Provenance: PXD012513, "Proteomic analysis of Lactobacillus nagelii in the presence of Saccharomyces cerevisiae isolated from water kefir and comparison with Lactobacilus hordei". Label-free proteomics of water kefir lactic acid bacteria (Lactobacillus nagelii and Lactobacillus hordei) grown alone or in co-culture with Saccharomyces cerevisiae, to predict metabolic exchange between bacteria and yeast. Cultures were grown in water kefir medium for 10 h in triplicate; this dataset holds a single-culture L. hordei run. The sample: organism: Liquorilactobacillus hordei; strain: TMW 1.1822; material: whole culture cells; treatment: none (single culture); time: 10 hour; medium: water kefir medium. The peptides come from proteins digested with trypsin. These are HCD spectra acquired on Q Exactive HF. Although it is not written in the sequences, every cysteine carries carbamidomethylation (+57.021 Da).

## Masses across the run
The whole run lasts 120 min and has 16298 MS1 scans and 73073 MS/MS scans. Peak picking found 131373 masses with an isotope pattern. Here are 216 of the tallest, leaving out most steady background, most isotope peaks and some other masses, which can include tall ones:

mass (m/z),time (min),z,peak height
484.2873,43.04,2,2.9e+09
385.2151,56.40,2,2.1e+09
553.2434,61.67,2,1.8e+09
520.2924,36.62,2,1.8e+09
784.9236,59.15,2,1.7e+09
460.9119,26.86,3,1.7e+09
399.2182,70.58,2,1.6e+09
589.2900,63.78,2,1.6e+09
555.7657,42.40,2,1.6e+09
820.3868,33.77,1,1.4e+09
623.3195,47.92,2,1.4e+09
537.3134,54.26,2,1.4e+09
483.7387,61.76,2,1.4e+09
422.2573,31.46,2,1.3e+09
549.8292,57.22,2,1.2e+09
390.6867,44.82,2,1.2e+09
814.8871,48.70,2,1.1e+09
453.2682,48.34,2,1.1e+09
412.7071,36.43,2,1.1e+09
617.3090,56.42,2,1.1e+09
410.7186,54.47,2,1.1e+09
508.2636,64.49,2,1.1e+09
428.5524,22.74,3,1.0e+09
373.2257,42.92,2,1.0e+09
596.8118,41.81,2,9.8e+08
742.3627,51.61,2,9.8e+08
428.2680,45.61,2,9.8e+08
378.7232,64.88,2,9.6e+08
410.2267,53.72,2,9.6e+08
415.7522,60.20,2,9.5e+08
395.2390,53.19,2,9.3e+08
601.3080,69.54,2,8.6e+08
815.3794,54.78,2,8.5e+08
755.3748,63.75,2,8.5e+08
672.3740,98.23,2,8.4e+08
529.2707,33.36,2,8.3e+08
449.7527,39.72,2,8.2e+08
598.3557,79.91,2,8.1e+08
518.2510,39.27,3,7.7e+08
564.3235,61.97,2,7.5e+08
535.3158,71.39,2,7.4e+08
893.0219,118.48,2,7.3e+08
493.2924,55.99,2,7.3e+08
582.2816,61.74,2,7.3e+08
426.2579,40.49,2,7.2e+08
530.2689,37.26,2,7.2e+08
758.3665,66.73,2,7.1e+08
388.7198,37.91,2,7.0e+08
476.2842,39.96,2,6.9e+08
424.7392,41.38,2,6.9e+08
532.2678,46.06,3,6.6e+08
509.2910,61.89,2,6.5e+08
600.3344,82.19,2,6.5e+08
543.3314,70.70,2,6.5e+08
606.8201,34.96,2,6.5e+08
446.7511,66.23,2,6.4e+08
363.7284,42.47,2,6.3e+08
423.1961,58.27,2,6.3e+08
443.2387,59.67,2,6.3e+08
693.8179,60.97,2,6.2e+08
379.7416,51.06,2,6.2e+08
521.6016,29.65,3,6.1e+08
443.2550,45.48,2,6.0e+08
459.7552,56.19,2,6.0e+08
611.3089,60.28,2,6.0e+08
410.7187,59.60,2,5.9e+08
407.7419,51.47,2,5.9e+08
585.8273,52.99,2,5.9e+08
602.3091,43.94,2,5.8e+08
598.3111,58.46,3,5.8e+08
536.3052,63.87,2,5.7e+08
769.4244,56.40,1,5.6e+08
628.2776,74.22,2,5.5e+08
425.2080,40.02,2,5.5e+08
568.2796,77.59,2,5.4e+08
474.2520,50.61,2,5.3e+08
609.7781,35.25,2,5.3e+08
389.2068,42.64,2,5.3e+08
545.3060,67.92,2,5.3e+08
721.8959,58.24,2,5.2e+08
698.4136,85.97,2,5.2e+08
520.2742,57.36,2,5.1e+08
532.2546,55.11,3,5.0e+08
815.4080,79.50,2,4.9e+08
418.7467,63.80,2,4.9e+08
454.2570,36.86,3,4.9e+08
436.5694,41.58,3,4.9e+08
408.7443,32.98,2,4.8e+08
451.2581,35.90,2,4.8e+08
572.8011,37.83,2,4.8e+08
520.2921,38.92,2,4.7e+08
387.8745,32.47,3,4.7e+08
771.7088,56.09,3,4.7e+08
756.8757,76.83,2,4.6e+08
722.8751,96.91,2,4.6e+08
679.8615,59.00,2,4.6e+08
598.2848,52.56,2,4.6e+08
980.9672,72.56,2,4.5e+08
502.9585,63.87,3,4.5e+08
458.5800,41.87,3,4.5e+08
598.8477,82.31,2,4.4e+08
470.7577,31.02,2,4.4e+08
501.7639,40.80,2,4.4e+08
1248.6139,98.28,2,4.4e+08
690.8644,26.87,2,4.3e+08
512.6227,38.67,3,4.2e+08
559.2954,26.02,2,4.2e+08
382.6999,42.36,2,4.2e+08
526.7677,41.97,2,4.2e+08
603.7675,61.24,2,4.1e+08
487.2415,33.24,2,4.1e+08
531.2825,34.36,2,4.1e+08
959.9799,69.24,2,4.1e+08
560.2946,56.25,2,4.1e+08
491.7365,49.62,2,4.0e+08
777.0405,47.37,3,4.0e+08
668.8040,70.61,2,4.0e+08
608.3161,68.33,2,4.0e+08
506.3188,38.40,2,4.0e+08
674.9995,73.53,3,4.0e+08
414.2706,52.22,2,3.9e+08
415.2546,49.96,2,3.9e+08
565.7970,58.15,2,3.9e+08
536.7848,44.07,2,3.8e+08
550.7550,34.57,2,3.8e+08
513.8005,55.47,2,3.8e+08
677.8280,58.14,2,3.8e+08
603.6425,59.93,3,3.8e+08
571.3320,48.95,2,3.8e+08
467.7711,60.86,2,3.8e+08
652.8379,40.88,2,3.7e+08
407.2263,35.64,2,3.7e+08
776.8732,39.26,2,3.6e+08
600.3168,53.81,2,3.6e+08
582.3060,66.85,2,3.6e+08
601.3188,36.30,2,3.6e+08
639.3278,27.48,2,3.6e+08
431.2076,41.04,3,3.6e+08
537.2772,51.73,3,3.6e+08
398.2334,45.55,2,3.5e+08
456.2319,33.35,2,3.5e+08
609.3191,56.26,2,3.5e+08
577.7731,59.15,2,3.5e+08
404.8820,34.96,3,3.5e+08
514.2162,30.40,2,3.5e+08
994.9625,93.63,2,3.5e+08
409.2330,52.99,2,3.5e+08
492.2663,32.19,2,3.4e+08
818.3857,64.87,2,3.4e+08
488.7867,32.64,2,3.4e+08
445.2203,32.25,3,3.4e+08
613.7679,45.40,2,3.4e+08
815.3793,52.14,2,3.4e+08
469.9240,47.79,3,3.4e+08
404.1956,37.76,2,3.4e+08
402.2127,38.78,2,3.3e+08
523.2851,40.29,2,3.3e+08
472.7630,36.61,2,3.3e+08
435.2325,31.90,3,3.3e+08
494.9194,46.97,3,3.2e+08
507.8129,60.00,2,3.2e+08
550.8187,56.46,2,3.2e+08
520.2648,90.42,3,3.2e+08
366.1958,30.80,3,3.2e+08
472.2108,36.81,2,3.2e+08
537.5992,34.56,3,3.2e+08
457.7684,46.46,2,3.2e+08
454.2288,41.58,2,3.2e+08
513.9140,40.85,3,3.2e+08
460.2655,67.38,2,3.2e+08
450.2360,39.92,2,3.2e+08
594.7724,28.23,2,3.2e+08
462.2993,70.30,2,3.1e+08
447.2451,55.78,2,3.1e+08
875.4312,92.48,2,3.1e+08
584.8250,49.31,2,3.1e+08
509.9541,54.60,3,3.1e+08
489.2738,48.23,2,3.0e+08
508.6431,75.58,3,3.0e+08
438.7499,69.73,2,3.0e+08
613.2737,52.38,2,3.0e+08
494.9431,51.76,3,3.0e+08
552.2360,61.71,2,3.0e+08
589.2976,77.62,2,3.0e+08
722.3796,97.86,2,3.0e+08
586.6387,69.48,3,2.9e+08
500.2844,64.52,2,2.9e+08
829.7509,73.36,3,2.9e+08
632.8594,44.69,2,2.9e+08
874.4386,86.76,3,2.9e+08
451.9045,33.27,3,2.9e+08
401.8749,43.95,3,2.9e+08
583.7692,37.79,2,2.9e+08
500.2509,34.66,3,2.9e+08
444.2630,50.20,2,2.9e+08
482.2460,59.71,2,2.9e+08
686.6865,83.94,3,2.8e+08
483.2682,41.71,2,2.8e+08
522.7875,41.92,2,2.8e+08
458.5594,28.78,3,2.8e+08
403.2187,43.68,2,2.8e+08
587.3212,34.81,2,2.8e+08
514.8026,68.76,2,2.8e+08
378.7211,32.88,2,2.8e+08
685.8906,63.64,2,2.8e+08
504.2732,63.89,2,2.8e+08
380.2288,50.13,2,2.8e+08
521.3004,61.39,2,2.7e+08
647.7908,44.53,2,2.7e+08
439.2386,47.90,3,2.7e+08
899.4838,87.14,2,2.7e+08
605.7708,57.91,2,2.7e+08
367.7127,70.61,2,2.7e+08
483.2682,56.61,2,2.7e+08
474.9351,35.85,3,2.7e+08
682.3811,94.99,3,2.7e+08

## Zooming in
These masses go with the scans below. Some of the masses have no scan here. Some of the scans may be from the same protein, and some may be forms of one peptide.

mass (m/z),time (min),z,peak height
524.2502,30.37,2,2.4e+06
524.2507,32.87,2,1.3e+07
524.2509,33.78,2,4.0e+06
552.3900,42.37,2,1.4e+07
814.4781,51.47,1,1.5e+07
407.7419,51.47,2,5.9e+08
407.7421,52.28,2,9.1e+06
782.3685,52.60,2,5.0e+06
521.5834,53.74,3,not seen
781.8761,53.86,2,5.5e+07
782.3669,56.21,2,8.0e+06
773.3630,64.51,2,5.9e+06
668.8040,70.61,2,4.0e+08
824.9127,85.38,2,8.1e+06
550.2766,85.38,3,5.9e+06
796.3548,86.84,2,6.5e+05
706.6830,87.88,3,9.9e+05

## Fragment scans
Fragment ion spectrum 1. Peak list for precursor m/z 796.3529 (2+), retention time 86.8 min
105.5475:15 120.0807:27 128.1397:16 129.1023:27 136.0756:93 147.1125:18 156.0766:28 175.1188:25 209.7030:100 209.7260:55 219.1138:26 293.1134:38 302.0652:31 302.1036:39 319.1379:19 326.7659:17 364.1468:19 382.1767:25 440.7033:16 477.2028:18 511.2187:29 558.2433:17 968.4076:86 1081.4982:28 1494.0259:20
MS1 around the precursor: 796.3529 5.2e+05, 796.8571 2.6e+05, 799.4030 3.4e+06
Annotation:
120.0807	Imm-F
136.0756	Imm-Y
156.0766	y1
219.1138	b2
293.1134	internal-YE
319.1379	y2
382.1767	b3
477.2028	y4
511.2187	b4
968.4076	y9
1081.4982	y10
Plausible peptides:
#1 FAYEIGGFTEGTYH (99%)
Source protein: Small ribosomal subunit protein bS6 (rpsF, A0A3Q8C882, Liquorilactobacillus hordei)

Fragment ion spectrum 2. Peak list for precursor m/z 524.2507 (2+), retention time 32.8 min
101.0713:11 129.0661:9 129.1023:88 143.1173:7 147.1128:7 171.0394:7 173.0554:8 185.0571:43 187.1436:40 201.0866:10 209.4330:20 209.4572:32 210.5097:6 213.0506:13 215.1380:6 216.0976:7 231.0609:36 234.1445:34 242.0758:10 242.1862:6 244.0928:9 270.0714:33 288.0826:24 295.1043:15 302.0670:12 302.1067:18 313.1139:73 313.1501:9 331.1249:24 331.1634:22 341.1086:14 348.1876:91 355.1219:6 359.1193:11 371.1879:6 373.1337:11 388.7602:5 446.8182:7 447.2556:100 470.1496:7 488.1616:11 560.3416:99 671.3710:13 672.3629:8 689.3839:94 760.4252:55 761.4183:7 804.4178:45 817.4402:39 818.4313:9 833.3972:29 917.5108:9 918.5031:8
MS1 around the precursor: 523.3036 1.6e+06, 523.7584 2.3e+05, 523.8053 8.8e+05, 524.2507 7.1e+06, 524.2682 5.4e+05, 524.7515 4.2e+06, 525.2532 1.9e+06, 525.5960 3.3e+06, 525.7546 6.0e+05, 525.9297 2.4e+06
Annotation:
101.0713	internal-GA-CO
129.0661	internal-GA
129.1023	y1-H2O
147.1128	y1
173.0554	internal-N(deam)G
201.0866	internal-AE
213.0506	b2-H2O
231.0609	b2
234.1445	y2
244.0928	internal-N(deam)GA
270.0714	b3-H2O
288.0826	b3
331.1249	a4
331.1634	y3-NH3
341.1086	b4-H2O
348.1876	y3
359.1193	b4
373.1337	internal-N(deam)GAE
447.2556	y4
470.1496	b5-H2O
488.1616	b5
560.3416	y5
671.3710	y6-H2O
689.3839	y6
760.4252	y7
817.4402	y8
Plausible peptides:
#1 DN(deam)GAEIVNSK (98%)
Source protein: Small ribosomal subunit protein bS6 (rpsF, A0A3Q8C882, Liquorilactobacillus hordei)

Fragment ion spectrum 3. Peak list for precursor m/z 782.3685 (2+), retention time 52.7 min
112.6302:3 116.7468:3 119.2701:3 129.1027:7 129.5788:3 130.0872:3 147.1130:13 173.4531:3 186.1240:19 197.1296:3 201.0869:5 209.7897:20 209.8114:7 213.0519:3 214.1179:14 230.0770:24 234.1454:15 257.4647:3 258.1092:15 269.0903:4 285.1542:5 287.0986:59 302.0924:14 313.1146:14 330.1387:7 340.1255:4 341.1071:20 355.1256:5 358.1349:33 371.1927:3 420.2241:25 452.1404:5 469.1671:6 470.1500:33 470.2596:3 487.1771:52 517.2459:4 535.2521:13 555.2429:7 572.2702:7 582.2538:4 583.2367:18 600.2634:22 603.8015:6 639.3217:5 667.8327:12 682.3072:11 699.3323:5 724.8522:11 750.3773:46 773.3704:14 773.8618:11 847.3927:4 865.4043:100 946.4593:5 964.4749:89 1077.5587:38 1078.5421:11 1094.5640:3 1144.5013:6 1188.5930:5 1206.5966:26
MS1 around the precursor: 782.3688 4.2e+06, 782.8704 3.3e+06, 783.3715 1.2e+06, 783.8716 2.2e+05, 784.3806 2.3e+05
Annotation:
129.1027	y1-H2O
130.0872	y1-NH3
147.1130	y1
201.0869	internal-AE
213.0519	b2-NH3
230.0770	b2
234.1454	y2
258.1092	internal-GAE
269.0903	b3-H2O
287.0986	b3
330.1387	a4
340.1255	b4-H2O
341.1071	b4-NH3
358.1349	b4
371.1927	internal-GAEI
420.2241	y3
469.1671	b5-H2O
470.1500	b5-NH3
487.1771	b5
517.2459	y4-H2O
535.2521	y4
572.2702	a6
582.2538	b6-H2O
583.2367	b6-NH3
600.2634	b6
603.8015	y10(2+)
639.3217	y11(2+)
667.8327	y12(2+)
682.3072	b7-NH3
699.3323	b7
724.8522	y13(2+)
750.3773	y6
773.3704	prec-H2O(2+)
773.8618	prec-NH3(2+)
847.3927	y7-H2O
865.4043	y7
946.4593	y8-H2O
964.4749	y8
1077.5587	y9
1144.5013	b11
1188.5930	y10-H2O
1206.5966	y10
Plausible peptides:
#1 DNGAEIVN(deam)SKDWSK (99%)
Source protein: Small ribosomal subunit protein bS6 (rpsF, A0A3Q8C882, Liquorilactobacillus hordei)

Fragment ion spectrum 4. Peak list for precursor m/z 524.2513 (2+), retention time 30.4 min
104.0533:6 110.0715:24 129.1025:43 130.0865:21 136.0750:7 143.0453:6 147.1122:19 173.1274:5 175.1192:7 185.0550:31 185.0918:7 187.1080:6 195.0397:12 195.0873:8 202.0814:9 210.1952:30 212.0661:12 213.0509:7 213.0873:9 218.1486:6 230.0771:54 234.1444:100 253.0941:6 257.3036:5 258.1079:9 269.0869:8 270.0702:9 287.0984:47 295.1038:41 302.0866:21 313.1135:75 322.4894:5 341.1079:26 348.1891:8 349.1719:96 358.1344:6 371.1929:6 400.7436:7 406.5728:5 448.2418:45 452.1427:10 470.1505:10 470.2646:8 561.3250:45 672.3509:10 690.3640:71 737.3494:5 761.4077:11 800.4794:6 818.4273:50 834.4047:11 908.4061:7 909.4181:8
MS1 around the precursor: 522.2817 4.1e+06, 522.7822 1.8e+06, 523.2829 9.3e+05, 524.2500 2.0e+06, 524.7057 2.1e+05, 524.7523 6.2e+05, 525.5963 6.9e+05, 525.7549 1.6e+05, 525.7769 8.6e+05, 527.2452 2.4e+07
Against scan 3, this peptide measures about 516.23 Da lighter. Shared peaks include that scan's b2, b3, b4, y1 and y2. Moved by the same mass: scan 3's y7 to 349.1719 (y3 here), y8 to 448.2418 (y4 here), y9 to 561.3250 (y5 here), y10 to 690.3640 (y6 here).
Annotation:
129.1025	y1-H2O
130.0865	y1-NH3
147.1122	y1
202.0814	a2
212.0661	b2-H2O
213.0509	b2-NH3
230.0771	b2
234.1444	y2
258.1079	internal-GAE
269.0869	b3-H2O
270.0702	b3-NH3
287.0984	b3
341.1079	b4-NH3
349.1719	y3
358.1344	b4
371.1929	internal-GAEI
448.2418	y4
470.1505	b5-NH3
561.3250	y5
672.3509	y6-H2O
690.3640	y6
761.4077	y7
818.4273	y8
Plausible peptides:
#1 DNGAEIVN(deam)SK (99%)
Source protein: Small ribosomal subunit protein bS6 (rpsF, A0A3Q8C882, Liquorilactobacillus hordei)

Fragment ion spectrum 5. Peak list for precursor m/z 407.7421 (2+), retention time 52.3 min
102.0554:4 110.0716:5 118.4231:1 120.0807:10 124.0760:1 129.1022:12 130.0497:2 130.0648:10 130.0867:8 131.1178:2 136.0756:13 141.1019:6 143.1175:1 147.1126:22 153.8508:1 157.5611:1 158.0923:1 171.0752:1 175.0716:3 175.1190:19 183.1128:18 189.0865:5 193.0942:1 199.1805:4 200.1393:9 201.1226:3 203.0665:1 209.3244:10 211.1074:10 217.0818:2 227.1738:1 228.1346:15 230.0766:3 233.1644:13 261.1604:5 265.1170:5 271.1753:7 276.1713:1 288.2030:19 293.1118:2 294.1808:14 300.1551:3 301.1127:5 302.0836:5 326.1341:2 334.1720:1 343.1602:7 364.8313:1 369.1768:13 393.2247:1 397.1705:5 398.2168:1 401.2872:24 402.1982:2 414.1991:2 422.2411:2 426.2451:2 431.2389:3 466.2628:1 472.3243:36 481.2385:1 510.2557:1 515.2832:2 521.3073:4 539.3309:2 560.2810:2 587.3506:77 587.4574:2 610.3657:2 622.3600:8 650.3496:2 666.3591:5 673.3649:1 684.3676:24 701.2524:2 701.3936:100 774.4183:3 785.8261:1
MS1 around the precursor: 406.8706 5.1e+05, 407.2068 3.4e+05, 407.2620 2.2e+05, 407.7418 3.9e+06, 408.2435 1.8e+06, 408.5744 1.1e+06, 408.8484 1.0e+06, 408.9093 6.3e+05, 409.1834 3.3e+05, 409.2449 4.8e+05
Annotation:
158.0923	y1-NH3
175.1190	y1
199.1805	internal-IL-CO
200.1393	a2
211.1074	b2-NH3
227.1738	internal-IL
228.1346	b2
230.0766	internal-ND
271.1753	y2-NH3
288.2030	y2
294.1808	y5(2+)
300.1551	internal-DAI
301.1127	internal-NDA
326.1341	b3-NH3
343.1602	b3
397.1705	b4-NH3
401.2872	y3
414.1991	b4
472.3243	y4
510.2557	b5-NH3
587.3506	y5
622.3600	b6-H2O
684.3676	y6-NH3
701.3936	y6
Plausible peptides:
#1 INDAILR (99%)
Source protein: Small ribosomal subunit protein bS6 (rpsF, A0A3Q8C882, Liquorilactobacillus hordei)

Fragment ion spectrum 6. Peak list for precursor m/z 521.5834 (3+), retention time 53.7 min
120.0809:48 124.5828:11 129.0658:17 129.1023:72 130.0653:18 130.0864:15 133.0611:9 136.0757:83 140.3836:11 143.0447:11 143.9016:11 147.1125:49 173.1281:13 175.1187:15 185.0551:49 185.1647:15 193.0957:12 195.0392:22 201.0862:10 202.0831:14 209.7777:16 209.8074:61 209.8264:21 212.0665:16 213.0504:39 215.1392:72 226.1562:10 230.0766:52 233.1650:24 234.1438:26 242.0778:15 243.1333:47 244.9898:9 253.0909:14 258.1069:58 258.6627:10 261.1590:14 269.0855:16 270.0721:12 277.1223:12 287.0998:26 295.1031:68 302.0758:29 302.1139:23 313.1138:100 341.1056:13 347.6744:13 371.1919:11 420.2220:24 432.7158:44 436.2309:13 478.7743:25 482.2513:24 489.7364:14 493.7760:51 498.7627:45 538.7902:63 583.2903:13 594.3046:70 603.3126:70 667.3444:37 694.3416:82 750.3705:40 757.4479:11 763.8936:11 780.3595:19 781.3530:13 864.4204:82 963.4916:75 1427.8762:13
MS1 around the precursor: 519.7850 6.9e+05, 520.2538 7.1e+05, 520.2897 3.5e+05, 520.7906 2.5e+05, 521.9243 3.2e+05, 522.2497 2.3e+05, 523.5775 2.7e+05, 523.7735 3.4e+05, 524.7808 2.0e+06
Against scan 3, the neutral mass is about 0.99 Da lighter. Shared peaks include that scan's b2, b3, y1, y2, y3 and y6. Shifted by that mass, divided by the ion's charge: scan 3's y7 to 864.4204, y8 to 963.4916, y10(2+) to 603.3126, y12(2+) to 667.3444.
Annotation:
129.1023	y1-H2O
130.0864	y1-NH3
147.1125	y1
202.0831	a2
212.0665	b2-H2O
213.0504	b2-NH3
230.0766	b2
234.1438	y2
258.1069	internal-GAE
269.0855	b3-H2O
270.0721	b3-NH3
287.0998	b3
341.1056	b4-NH3
371.1919	internal-GAEI
420.2220	y3
432.7158	y7(2+)
482.2513	y8(2+)
538.7902	y9(2+)
594.3046	y10-H2O(2+)
603.3126	y10(2+)
667.3444	y12(2+)
750.3705	y6
864.4204	y7
963.4916	y8
Plausible peptides:
#1 DNGAEIVNSKDWSK (90%)
Source protein: Small ribosomal subunit protein bS6 (rpsF, A0A3Q8C882, Liquorilactobacillus hordei)

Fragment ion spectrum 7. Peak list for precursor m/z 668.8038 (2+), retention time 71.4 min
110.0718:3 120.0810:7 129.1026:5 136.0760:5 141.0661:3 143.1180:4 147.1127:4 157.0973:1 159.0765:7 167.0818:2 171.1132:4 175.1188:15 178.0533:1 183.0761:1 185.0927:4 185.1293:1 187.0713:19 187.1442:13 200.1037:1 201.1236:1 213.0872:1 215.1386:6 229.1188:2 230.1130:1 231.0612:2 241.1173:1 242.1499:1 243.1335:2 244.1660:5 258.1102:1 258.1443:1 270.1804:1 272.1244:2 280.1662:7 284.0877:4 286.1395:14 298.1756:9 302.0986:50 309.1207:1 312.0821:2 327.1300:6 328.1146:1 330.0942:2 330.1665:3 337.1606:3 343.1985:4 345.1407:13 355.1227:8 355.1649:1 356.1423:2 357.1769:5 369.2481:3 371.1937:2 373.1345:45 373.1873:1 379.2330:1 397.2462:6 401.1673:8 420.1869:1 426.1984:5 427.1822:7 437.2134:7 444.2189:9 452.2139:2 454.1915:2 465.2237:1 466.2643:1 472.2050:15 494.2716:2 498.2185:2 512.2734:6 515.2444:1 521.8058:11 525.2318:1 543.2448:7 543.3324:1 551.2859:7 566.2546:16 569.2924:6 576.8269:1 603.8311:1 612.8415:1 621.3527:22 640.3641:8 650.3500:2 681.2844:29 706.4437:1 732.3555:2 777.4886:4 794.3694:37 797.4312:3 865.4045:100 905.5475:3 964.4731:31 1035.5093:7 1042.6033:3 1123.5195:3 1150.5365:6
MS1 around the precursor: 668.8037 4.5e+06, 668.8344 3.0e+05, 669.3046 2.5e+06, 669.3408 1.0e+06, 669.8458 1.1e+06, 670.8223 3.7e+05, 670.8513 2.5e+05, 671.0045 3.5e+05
Annotation:
120.0810	Imm-F
143.1180	internal-AV-CO
159.0765	a2
171.1132	internal-AV
175.1188	y1
185.1293	internal-AI
187.0713	b2
201.1236	internal-ID-CO
229.1188	internal-ID
231.0612	internal-DD
242.1499	internal-AVA
284.0877	b3-H2O
286.1395	internal-DAV
302.0986	b3
345.1407	a4
355.1227	b4-H2O
357.1769	internal-DAVA
373.1345	b4
401.1673	internal-DDAV
420.1869	y3-NH3
437.2134	y3
454.1915	b5-H2O
472.2050	b5
515.2444	a6
525.2318	b6-H2O
543.2448	b6
566.2546	y4
681.2844	y5
794.3694	y6
865.4045	y7
964.4731	y8
1035.5093	y9
1150.5365	y10
Plausible peptides:
#1 ADDAVAIDEFDR (99%)
Source protein: Small ribosomal subunit protein bS6 (rpsF, A0A3Q8C882, Liquorilactobacillus hordei)

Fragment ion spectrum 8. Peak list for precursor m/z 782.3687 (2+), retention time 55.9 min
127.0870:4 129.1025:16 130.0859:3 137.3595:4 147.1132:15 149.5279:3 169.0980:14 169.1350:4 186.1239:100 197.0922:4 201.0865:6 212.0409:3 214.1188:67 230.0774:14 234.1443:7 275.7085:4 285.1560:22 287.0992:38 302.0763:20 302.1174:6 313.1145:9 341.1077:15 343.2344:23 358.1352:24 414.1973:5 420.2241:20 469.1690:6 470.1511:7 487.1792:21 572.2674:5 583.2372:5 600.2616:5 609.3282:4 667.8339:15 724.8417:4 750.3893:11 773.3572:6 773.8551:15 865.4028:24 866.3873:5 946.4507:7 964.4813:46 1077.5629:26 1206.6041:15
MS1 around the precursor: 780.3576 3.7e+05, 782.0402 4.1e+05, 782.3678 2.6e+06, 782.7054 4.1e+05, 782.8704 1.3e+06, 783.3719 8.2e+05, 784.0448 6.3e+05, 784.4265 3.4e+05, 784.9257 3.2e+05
The same precursor as scan 3, but 3 min later. Shared peaks include that scan's y2, y3, y6, y7, y8, y9, y10 and y12(2+).
Annotation:
129.1025	y1-H2O
130.0859	y1-NH3
147.1132	y1
201.0865	internal-AE
230.0774	b2
234.1443	y2
287.0992	b3
341.1077	b4-NH3
358.1352	b4
420.2241	y3
469.1690	b5-H2O
470.1511	b5-NH3
487.1792	b5
572.2674	a6
583.2372	b6-NH3
600.2616	b6
667.8339	y12(2+)
750.3893	y6
773.3572	prec-H2O(2+)
773.8551	prec-NH3(2+)
865.4028	y7
946.4507	y8-H2O
964.4813	y8
1077.5629	y9
1206.6041	y10
Plausible peptides:
#1 DNGAEIVN(deam)SKDWSK (98%)
Source protein: Small ribosomal subunit protein bS6 (rpsF, A0A3Q8C882, Liquorilactobacillus hordei)

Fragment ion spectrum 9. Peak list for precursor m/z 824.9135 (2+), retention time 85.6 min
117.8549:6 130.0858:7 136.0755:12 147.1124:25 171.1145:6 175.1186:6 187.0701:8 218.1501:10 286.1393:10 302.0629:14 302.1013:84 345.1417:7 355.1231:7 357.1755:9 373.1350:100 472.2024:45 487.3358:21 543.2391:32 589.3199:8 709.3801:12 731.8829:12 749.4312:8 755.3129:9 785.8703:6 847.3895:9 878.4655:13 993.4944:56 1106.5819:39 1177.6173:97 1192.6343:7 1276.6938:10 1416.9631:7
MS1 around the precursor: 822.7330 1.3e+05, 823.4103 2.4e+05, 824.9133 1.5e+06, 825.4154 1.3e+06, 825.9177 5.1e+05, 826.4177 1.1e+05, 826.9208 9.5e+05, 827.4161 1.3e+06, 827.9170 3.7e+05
Compared with scan 7, this peptide measures about 312.22 Da heavier. Shared peaks include scan 7's b2, b3, b4, b5 and b6. Shifted by that mass: scan 7's y1 to 487.3358 (y4 here), y3 to 749.4312 (y6 here), y4 to 878.4655 (y7 here), y5 to 993.4944 (y8 here), y6 to 1106.5819 (y9 here).
Annotation:
130.0858	y1-NH3
147.1124	y1
171.1145	internal-AV
187.0701	b2
218.1501	y2
286.1393	internal-DAV
302.1013	b3
345.1417	a4
355.1231	b4-H2O
357.1755	internal-DAVA
373.1350	b4
472.2024	b5
487.3358	y4
543.2391	b6
589.3199	y10(2+)
731.8829	y13(2+)
749.4312	y6
878.4655	y7
993.4944	y8
1106.5819	y9
1177.6173	y10
1276.6938	y11
Plausible peptides:
#1 ADDAVAIDEFDRLAK (99%)
Source protein: Small ribosomal subunit protein bS6 (rpsF, A0A3Q8C882, Liquorilactobacillus hordei)

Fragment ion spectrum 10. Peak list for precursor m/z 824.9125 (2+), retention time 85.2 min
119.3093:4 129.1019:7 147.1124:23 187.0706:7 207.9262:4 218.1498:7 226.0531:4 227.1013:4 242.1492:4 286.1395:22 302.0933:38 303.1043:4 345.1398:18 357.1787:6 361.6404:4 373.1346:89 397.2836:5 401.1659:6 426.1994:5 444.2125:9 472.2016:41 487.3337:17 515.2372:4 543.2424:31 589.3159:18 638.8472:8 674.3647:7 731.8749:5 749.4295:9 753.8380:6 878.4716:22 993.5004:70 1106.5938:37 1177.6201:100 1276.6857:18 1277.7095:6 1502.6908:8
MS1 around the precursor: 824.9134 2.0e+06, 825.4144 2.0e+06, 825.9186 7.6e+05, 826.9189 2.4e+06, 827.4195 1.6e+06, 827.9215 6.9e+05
Same precursor as scan 9 and at about the same time. Recurring here: scan 9's y6, y7, y8, y9, y10, y10(2+), y11 and y13(2+).
Annotation:
129.1019	y1-H2O
147.1124	y1
187.0706	b2
218.1498	y2
242.1492	internal-AVA
286.1395	internal-DAV
302.0933	b3
345.1398	a4
357.1787	internal-DAVA
373.1346	b4
401.1659	internal-DDAV
472.2016	b5
487.3337	y4
543.2424	b6
589.3159	y10(2+)
638.8472	y11(2+)
674.3647	y12(2+)
731.8749	y13(2+)
749.4295	y6
878.4716	y7
993.5004	y8
1106.5938	y9
1177.6201	y10
1276.6857	y11
Plausible peptides:
#1 ADDAVAIDEFDRLAK (99%)
Source protein: Small ribosomal subunit protein bS6 (rpsF, A0A3Q8C882, Liquorilactobacillus hordei)

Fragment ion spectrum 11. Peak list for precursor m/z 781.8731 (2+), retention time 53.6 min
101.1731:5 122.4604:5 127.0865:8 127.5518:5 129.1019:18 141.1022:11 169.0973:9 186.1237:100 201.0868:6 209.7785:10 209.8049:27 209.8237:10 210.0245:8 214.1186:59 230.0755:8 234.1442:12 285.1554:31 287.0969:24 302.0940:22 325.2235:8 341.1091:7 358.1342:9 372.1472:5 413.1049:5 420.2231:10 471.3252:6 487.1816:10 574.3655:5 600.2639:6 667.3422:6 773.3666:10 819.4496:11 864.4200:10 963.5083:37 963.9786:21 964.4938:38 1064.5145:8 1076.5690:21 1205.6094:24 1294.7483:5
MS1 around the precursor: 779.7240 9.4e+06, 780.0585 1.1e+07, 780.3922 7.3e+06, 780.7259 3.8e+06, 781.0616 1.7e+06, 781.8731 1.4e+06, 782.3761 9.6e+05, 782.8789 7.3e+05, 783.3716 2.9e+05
Same neutral mass as scan 6, at another charge and at about the same time. Shared peaks include that scan's b2, b3, y2, y3, y7 and y12(2+).
Annotation:
129.1019	y1-H2O
230.0755	b2
234.1442	y2
287.0969	b3
341.1091	b4-NH3
358.1342	b4
372.1472	internal-NGAE
420.2231	y3
487.1816	b5
600.2639	b6
667.3422	y12(2+)
773.3666	prec-NH3(2+)
864.4200	y7
1076.5690	y9
1205.6094	y10
Plausible peptides:
#1 DNGAEIVNSKDWSK (99%)
Source protein: Small ribosomal subunit protein bS6 (rpsF, A0A3Q8C882, Liquorilactobacillus hordei)

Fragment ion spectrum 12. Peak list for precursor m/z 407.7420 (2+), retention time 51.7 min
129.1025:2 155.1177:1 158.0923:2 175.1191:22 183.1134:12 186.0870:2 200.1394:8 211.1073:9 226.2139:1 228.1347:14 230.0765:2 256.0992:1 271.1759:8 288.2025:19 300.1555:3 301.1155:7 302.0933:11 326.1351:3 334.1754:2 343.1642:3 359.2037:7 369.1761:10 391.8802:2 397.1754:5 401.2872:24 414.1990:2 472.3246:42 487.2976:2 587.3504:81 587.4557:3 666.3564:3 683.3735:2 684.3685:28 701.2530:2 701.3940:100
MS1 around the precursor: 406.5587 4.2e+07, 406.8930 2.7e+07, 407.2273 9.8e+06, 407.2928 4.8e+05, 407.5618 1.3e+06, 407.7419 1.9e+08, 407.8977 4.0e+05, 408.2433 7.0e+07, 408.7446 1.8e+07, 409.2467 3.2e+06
The same precursor as scan 5. Recurring here: scan 5's b3, b4, y1, y2, y3, y4, y5 and y6.
Annotation:
158.0923	y1-NH3
175.1191	y1
200.1394	a2
211.1073	b2-NH3
228.1347	b2
230.0765	internal-ND
271.1759	y2-NH3
288.2025	y2
300.1555	internal-DAI
301.1155	internal-NDA
326.1351	b3-NH3
343.1642	b3
397.1754	b4-NH3
401.2872	y3
414.1990	b4
472.3246	y4
587.3504	y5
684.3685	y6-NH3
701.3940	y6
Plausible peptides:
#1 INDAILR (99%)
Source protein: Small ribosomal subunit protein bS6 (rpsF, A0A3Q8C882, Liquorilactobacillus hordei)

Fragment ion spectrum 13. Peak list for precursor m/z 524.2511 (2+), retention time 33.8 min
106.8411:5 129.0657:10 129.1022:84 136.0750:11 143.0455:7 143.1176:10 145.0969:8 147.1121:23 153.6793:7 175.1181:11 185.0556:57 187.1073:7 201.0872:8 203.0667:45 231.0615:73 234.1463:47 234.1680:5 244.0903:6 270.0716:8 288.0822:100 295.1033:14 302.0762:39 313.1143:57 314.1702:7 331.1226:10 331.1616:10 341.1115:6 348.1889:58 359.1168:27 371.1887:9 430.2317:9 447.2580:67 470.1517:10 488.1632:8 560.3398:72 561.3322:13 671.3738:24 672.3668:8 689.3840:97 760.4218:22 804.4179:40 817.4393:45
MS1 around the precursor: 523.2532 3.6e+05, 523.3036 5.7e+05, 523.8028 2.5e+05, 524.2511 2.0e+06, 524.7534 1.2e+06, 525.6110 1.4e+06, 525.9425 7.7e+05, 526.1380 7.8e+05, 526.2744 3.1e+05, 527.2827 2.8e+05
Same precursor as scan 2. Shared peaks include that scan's y1, y2, y3, y4, y5, y6, y7 and y8.
Annotation:
129.0657	internal-GA
129.1022	y1-H2O
147.1121	y1
201.0872	internal-AE
203.0667	a2
231.0615	b2
234.1463	y2
270.0716	b3-H2O
288.0822	b3
314.1702	internal-AEI
331.1226	a4
331.1616	y3-NH3
341.1115	b4-H2O
348.1889	y3
359.1168	b4
430.2317	y4-NH3
447.2580	y4
470.1517	b5-H2O
488.1632	b5
560.3398	y5
671.3738	y6-H2O
672.3668	y6-NH3
689.3840	y6
760.4218	y7
817.4393	y8
Plausible peptides:
#1 DN(deam)GAEIVNSK (95%)
Source protein: Small ribosomal subunit protein bS6 (rpsF, A0A3Q8C882, Liquorilactobacillus hordei)

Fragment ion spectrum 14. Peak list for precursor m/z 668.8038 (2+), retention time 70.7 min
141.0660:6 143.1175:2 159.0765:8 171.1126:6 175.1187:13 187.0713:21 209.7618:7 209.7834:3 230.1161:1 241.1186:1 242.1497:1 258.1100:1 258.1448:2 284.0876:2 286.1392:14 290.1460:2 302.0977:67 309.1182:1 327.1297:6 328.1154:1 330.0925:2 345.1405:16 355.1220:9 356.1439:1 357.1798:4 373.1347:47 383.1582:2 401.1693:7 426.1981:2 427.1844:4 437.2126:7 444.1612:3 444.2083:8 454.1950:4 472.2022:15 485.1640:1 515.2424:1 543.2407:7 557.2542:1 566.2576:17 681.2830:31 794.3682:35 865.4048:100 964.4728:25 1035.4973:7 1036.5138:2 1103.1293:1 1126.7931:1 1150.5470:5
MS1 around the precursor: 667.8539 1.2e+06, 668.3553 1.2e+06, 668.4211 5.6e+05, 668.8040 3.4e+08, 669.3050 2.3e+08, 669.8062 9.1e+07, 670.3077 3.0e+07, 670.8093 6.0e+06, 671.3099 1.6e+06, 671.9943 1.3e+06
The same precursor as scan 7. Shared peaks include scan 7's y1, y3, y4, y5, y6, y7, y8 and y10.
Annotation:
143.1175	internal-AV-CO
159.0765	a2
171.1126	internal-AV
175.1187	y1
187.0713	b2
242.1497	internal-AVA
284.0876	b3-H2O
286.1392	internal-DAV
290.1460	y2
302.0977	b3
345.1405	a4
355.1220	b4-H2O
373.1347	b4
401.1693	internal-DDAV
437.2126	y3
444.2083	a5
454.1950	b5-H2O
472.2022	b5
515.2424	a6
543.2407	b6
566.2576	y4
681.2830	y5
794.3682	y6
865.4048	y7
964.4728	y8
1150.5470	y10
Plausible peptides:
#1 ADDAVAIDEFDR (99%)
Source protein: Small ribosomal subunit protein bS6 (rpsF, A0A3Q8C882, Liquorilactobacillus hordei)

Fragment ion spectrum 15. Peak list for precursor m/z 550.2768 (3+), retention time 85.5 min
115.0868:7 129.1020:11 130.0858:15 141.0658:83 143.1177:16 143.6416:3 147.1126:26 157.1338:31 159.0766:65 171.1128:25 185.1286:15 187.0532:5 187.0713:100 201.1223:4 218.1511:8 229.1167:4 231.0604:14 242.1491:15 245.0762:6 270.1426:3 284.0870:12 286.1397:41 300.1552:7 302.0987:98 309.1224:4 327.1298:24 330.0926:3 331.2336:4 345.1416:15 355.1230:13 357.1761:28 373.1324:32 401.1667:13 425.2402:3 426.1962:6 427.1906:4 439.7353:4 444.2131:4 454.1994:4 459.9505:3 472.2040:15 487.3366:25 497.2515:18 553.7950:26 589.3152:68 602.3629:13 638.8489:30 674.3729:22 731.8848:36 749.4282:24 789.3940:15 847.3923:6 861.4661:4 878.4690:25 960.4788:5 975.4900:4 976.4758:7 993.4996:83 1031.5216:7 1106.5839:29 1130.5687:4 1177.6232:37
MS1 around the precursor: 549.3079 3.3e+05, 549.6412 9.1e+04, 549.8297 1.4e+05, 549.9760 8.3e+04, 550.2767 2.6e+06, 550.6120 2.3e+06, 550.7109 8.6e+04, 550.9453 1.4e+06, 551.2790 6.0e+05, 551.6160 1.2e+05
The same neutral mass as scan 10, at another charge and at about the same time. Recurring here: that scan's y7, y8, y9, y10, y10(2+), y11(2+), y12(2+) and y13(2+).
Annotation:
129.1020	y1-H2O
130.0858	y1-NH3
143.1177	internal-AV-CO
147.1126	y1
157.1338	internal-AI-CO
159.0766	a2
171.1128	internal-AV
185.1286	internal-AI
187.0713	b2
201.1223	y2-NH3
218.1511	y2
229.1167	internal-ID
231.0604	internal-DD
242.1491	internal-AVA
245.0762	internal-DE
284.0870	b3-H2O
286.1397	internal-DAV
300.1552	internal-AID
302.0987	b3
331.2336	y3
345.1416	a4
355.1230	b4-H2O
357.1761	internal-DAVA
373.1324	b4
401.1667	internal-DDAV
439.7353	y7(2+)
472.2040	b5
487.3366	y4
497.2515	y8(2+)
553.7950	y9(2+)
589.3152	y10(2+)
602.3629	y5
638.8489	y11(2+)
674.3729	y12(2+)
731.8848	y13(2+)
749.4282	y6
789.3940	y14(2+)
878.4690	y7
975.4900	y8-H2O
976.4758	y8-NH3
993.4996	y8
1106.5839	y9
1177.6232	y10
Plausible peptides:
#1 ADDAVAIDEFDRLAK (99%)
Source protein: Small ribosomal subunit protein bS6 (rpsF, A0A3Q8C882, Liquorilactobacillus hordei)

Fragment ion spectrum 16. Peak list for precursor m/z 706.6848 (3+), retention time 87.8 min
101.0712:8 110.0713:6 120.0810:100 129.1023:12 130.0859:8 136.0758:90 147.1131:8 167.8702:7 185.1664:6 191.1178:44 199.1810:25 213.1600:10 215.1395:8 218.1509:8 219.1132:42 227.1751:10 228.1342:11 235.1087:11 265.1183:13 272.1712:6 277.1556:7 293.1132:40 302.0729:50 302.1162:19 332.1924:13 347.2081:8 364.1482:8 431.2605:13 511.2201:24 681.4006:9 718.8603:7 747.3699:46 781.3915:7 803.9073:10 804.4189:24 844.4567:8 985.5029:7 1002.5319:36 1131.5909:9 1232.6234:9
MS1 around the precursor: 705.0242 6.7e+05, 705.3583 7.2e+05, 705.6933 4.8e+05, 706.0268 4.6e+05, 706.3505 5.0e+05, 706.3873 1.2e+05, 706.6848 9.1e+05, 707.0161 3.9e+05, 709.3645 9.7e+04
Annotation:
110.0713	Imm-H
120.0810	Imm-F
129.1023	y1-H2O
130.0859	y1-NH3
136.0758	Imm-Y
147.1131	y1
185.1664	internal-IV-CO
191.1178	a2
213.1600	internal-IV
218.1509	y2
219.1132	b2
228.1342	internal-IGG
235.1087	internal-AY
265.1183	internal-TY
293.1132	internal-YE
332.1924	y3
364.1482	internal-AYE
431.2605	y4
511.2201	b4
681.4006	y6
718.8603	y13(2+)
747.3699	y14(2+)
803.9073	y15(2+)
844.4567	y7
985.5029	y18(2+)
1002.5319	y9
1131.5909	y10
1232.6234	y11
Plausible peptides:
#1 FAYEIGGFTEGTYHIVNAK as its M+1 isotope (99%)
Source protein: Small ribosomal subunit protein bS6 (rpsF, A0A3Q8C882, Liquorilactobacillus hordei)

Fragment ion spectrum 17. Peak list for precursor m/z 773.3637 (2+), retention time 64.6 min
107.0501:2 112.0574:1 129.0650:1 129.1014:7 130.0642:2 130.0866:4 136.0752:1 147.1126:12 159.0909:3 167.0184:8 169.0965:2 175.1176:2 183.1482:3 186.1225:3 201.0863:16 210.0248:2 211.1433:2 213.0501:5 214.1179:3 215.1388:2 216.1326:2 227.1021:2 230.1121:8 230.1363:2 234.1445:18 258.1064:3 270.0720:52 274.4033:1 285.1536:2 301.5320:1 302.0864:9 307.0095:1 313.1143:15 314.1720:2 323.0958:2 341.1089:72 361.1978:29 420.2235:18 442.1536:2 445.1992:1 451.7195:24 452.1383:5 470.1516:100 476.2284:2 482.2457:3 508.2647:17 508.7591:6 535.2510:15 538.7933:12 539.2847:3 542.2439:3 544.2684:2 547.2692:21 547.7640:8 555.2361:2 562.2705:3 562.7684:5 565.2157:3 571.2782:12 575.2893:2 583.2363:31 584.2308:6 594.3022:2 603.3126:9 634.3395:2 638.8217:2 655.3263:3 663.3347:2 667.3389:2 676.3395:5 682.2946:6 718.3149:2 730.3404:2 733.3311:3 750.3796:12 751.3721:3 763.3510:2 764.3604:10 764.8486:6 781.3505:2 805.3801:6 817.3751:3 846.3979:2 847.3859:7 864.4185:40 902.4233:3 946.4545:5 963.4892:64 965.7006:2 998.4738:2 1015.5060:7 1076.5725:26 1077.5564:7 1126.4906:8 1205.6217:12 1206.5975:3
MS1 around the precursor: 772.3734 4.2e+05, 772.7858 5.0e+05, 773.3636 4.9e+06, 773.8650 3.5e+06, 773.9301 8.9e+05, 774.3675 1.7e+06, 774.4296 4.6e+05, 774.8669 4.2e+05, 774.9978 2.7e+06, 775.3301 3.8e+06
Compared with scan 6, the neutral mass is about 17.02 Da lighter. Shared peaks include that scan's y3, y6, y7, y8, y8(2+), y9(2+), y10(2+) and y12(2+).
Annotation:
129.0650	internal-GA
129.1014	y1-H2O
130.0866	y1-NH3
147.1126	y1
159.0909	Imm-W
186.1225	internal-VN-CO
201.0863	internal-AE
213.0501	b2
214.1179	internal-VN
216.1326	y2-H2O
234.1445	y2
258.1064	internal-GAE
270.0720	b3
313.1143	a4
314.1720	internal-AEI
323.0958	b4-H2O
341.1089	b4
420.2235	y3
442.1536	a5
452.1383	b5-H2O
470.1516	b5
482.2457	y8(2+)
535.2510	y4
538.7933	y9(2+)
555.2361	b11-NH3(2+)
583.2363	b6
594.3022	y10-H2O(2+)
603.3126	y10(2+)
638.8217	y11(2+)
667.3389	y12(2+)
682.2946	b7
750.3796	y6
764.3604	prec-H2O(2+)
764.8486	prec-NH3(2+)
847.3859	y7-NH3
864.4185	y7
946.4545	y8-NH3
963.4892	y8
1076.5725	y9
1126.4906	b11
1205.6217	y10
Plausible peptides:
#1 DN(-nh3)GAEIVNSKDWSK (75%)
Source protein: Small ribosomal subunit protein bS6 (rpsF, A0A3Q8C882, Liquorilactobacillus hordei), if the peptide is right

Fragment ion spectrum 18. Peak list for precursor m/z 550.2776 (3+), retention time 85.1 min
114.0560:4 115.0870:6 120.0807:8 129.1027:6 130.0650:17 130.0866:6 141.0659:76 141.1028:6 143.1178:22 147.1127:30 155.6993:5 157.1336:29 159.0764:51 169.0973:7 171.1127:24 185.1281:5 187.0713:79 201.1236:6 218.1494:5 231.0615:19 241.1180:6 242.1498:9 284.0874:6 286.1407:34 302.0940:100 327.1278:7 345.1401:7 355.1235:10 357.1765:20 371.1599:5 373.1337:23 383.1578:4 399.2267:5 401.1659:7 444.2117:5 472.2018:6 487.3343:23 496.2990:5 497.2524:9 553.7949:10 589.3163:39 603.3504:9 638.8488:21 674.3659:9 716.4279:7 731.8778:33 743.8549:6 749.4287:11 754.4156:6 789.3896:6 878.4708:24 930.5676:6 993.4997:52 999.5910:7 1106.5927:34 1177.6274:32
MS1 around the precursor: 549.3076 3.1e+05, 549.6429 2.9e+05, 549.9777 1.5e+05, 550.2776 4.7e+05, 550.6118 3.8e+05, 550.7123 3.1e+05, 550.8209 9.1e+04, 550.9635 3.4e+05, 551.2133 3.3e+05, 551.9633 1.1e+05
Same neutral mass as scan 10, at another charge and at about the same time. The peaks in common include that scan's y7, y8, y9, y10, y10(2+), y11(2+), y12(2+) and y13(2+).
Annotation:
120.0807	Imm-F
129.1027	y1-H2O
130.0866	y1-NH3
143.1178	internal-AV-CO
147.1127	y1
157.1336	internal-AI-CO
159.0764	a2
171.1127	internal-AV
185.1281	internal-AI
187.0713	b2
201.1236	y2-NH3
218.1494	y2
231.0615	internal-DD
242.1498	internal-AVA
284.0874	b3-H2O
286.1407	internal-DAV
302.0940	b3
345.1401	a4
355.1235	b4-H2O
357.1765	internal-DAVA
373.1337	b4
401.1659	internal-DDAV
444.2117	a5
472.2018	b5
487.3343	y4
497.2524	y8(2+)
553.7949	y9(2+)
589.3163	y10(2+)
638.8488	y11(2+)
674.3659	y12(2+)
731.8778	y13(2+)
749.4287	y6
789.3896	y14(2+)
878.4708	y7
993.4997	y8
1106.5927	y9
1177.6274	y10
Plausible peptides:
#1 ADDAVAIDEFDRLAK (99%)
Source protein: Small ribosomal subunit protein bS6 (rpsF, A0A3Q8C882, Liquorilactobacillus hordei)

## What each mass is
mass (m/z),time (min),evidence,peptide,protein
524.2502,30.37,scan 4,DNGAEIVN(deam)SK,rpsF
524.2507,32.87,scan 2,DN(deam)GAEIVNSK,rpsF
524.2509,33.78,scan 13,DN(deam)GAEIVNSK,rpsF
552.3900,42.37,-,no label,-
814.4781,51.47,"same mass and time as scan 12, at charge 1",INDAILR,rpsF
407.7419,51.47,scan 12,INDAILR,rpsF
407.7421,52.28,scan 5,INDAILR,rpsF
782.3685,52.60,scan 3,DNGAEIVN(deam)SKDWSK,rpsF
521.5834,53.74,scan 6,DNGAEIVNSKDWSK,rpsF
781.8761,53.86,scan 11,DNGAEIVNSKDWSK,rpsF
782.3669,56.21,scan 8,DNGAEIVN(deam)SKDWSK,rpsF
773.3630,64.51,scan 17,DN(-nh3)GAEIVNSKDWSK (uncertain),"rpsF, if the peptide is right"
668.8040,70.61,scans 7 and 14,ADDAVAIDEFDR,rpsF
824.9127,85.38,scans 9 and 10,ADDAVAIDEFDRLAK,rpsF
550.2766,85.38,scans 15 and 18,ADDAVAIDEFDRLAK,rpsF
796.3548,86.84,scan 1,FAYEIGGFTEGTYH,rpsF
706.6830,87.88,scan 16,FAYEIGGFTEGTYHIVNAK as its M+1 isotope,rpsF

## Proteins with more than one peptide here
- Scans 1, 2, 3, 4, 5, 6, 7, 8, 9, 10, 11, 12, 13, 14, 15, 16 and 18: 7 peptides of Small ribosomal subunit protein bS6 (rpsF, A0A3Q8C882, Liquorilactobacillus hordei). These scans cover residues 31-44 and 47-87 of its 95 residues. Scan 17 may belong here too.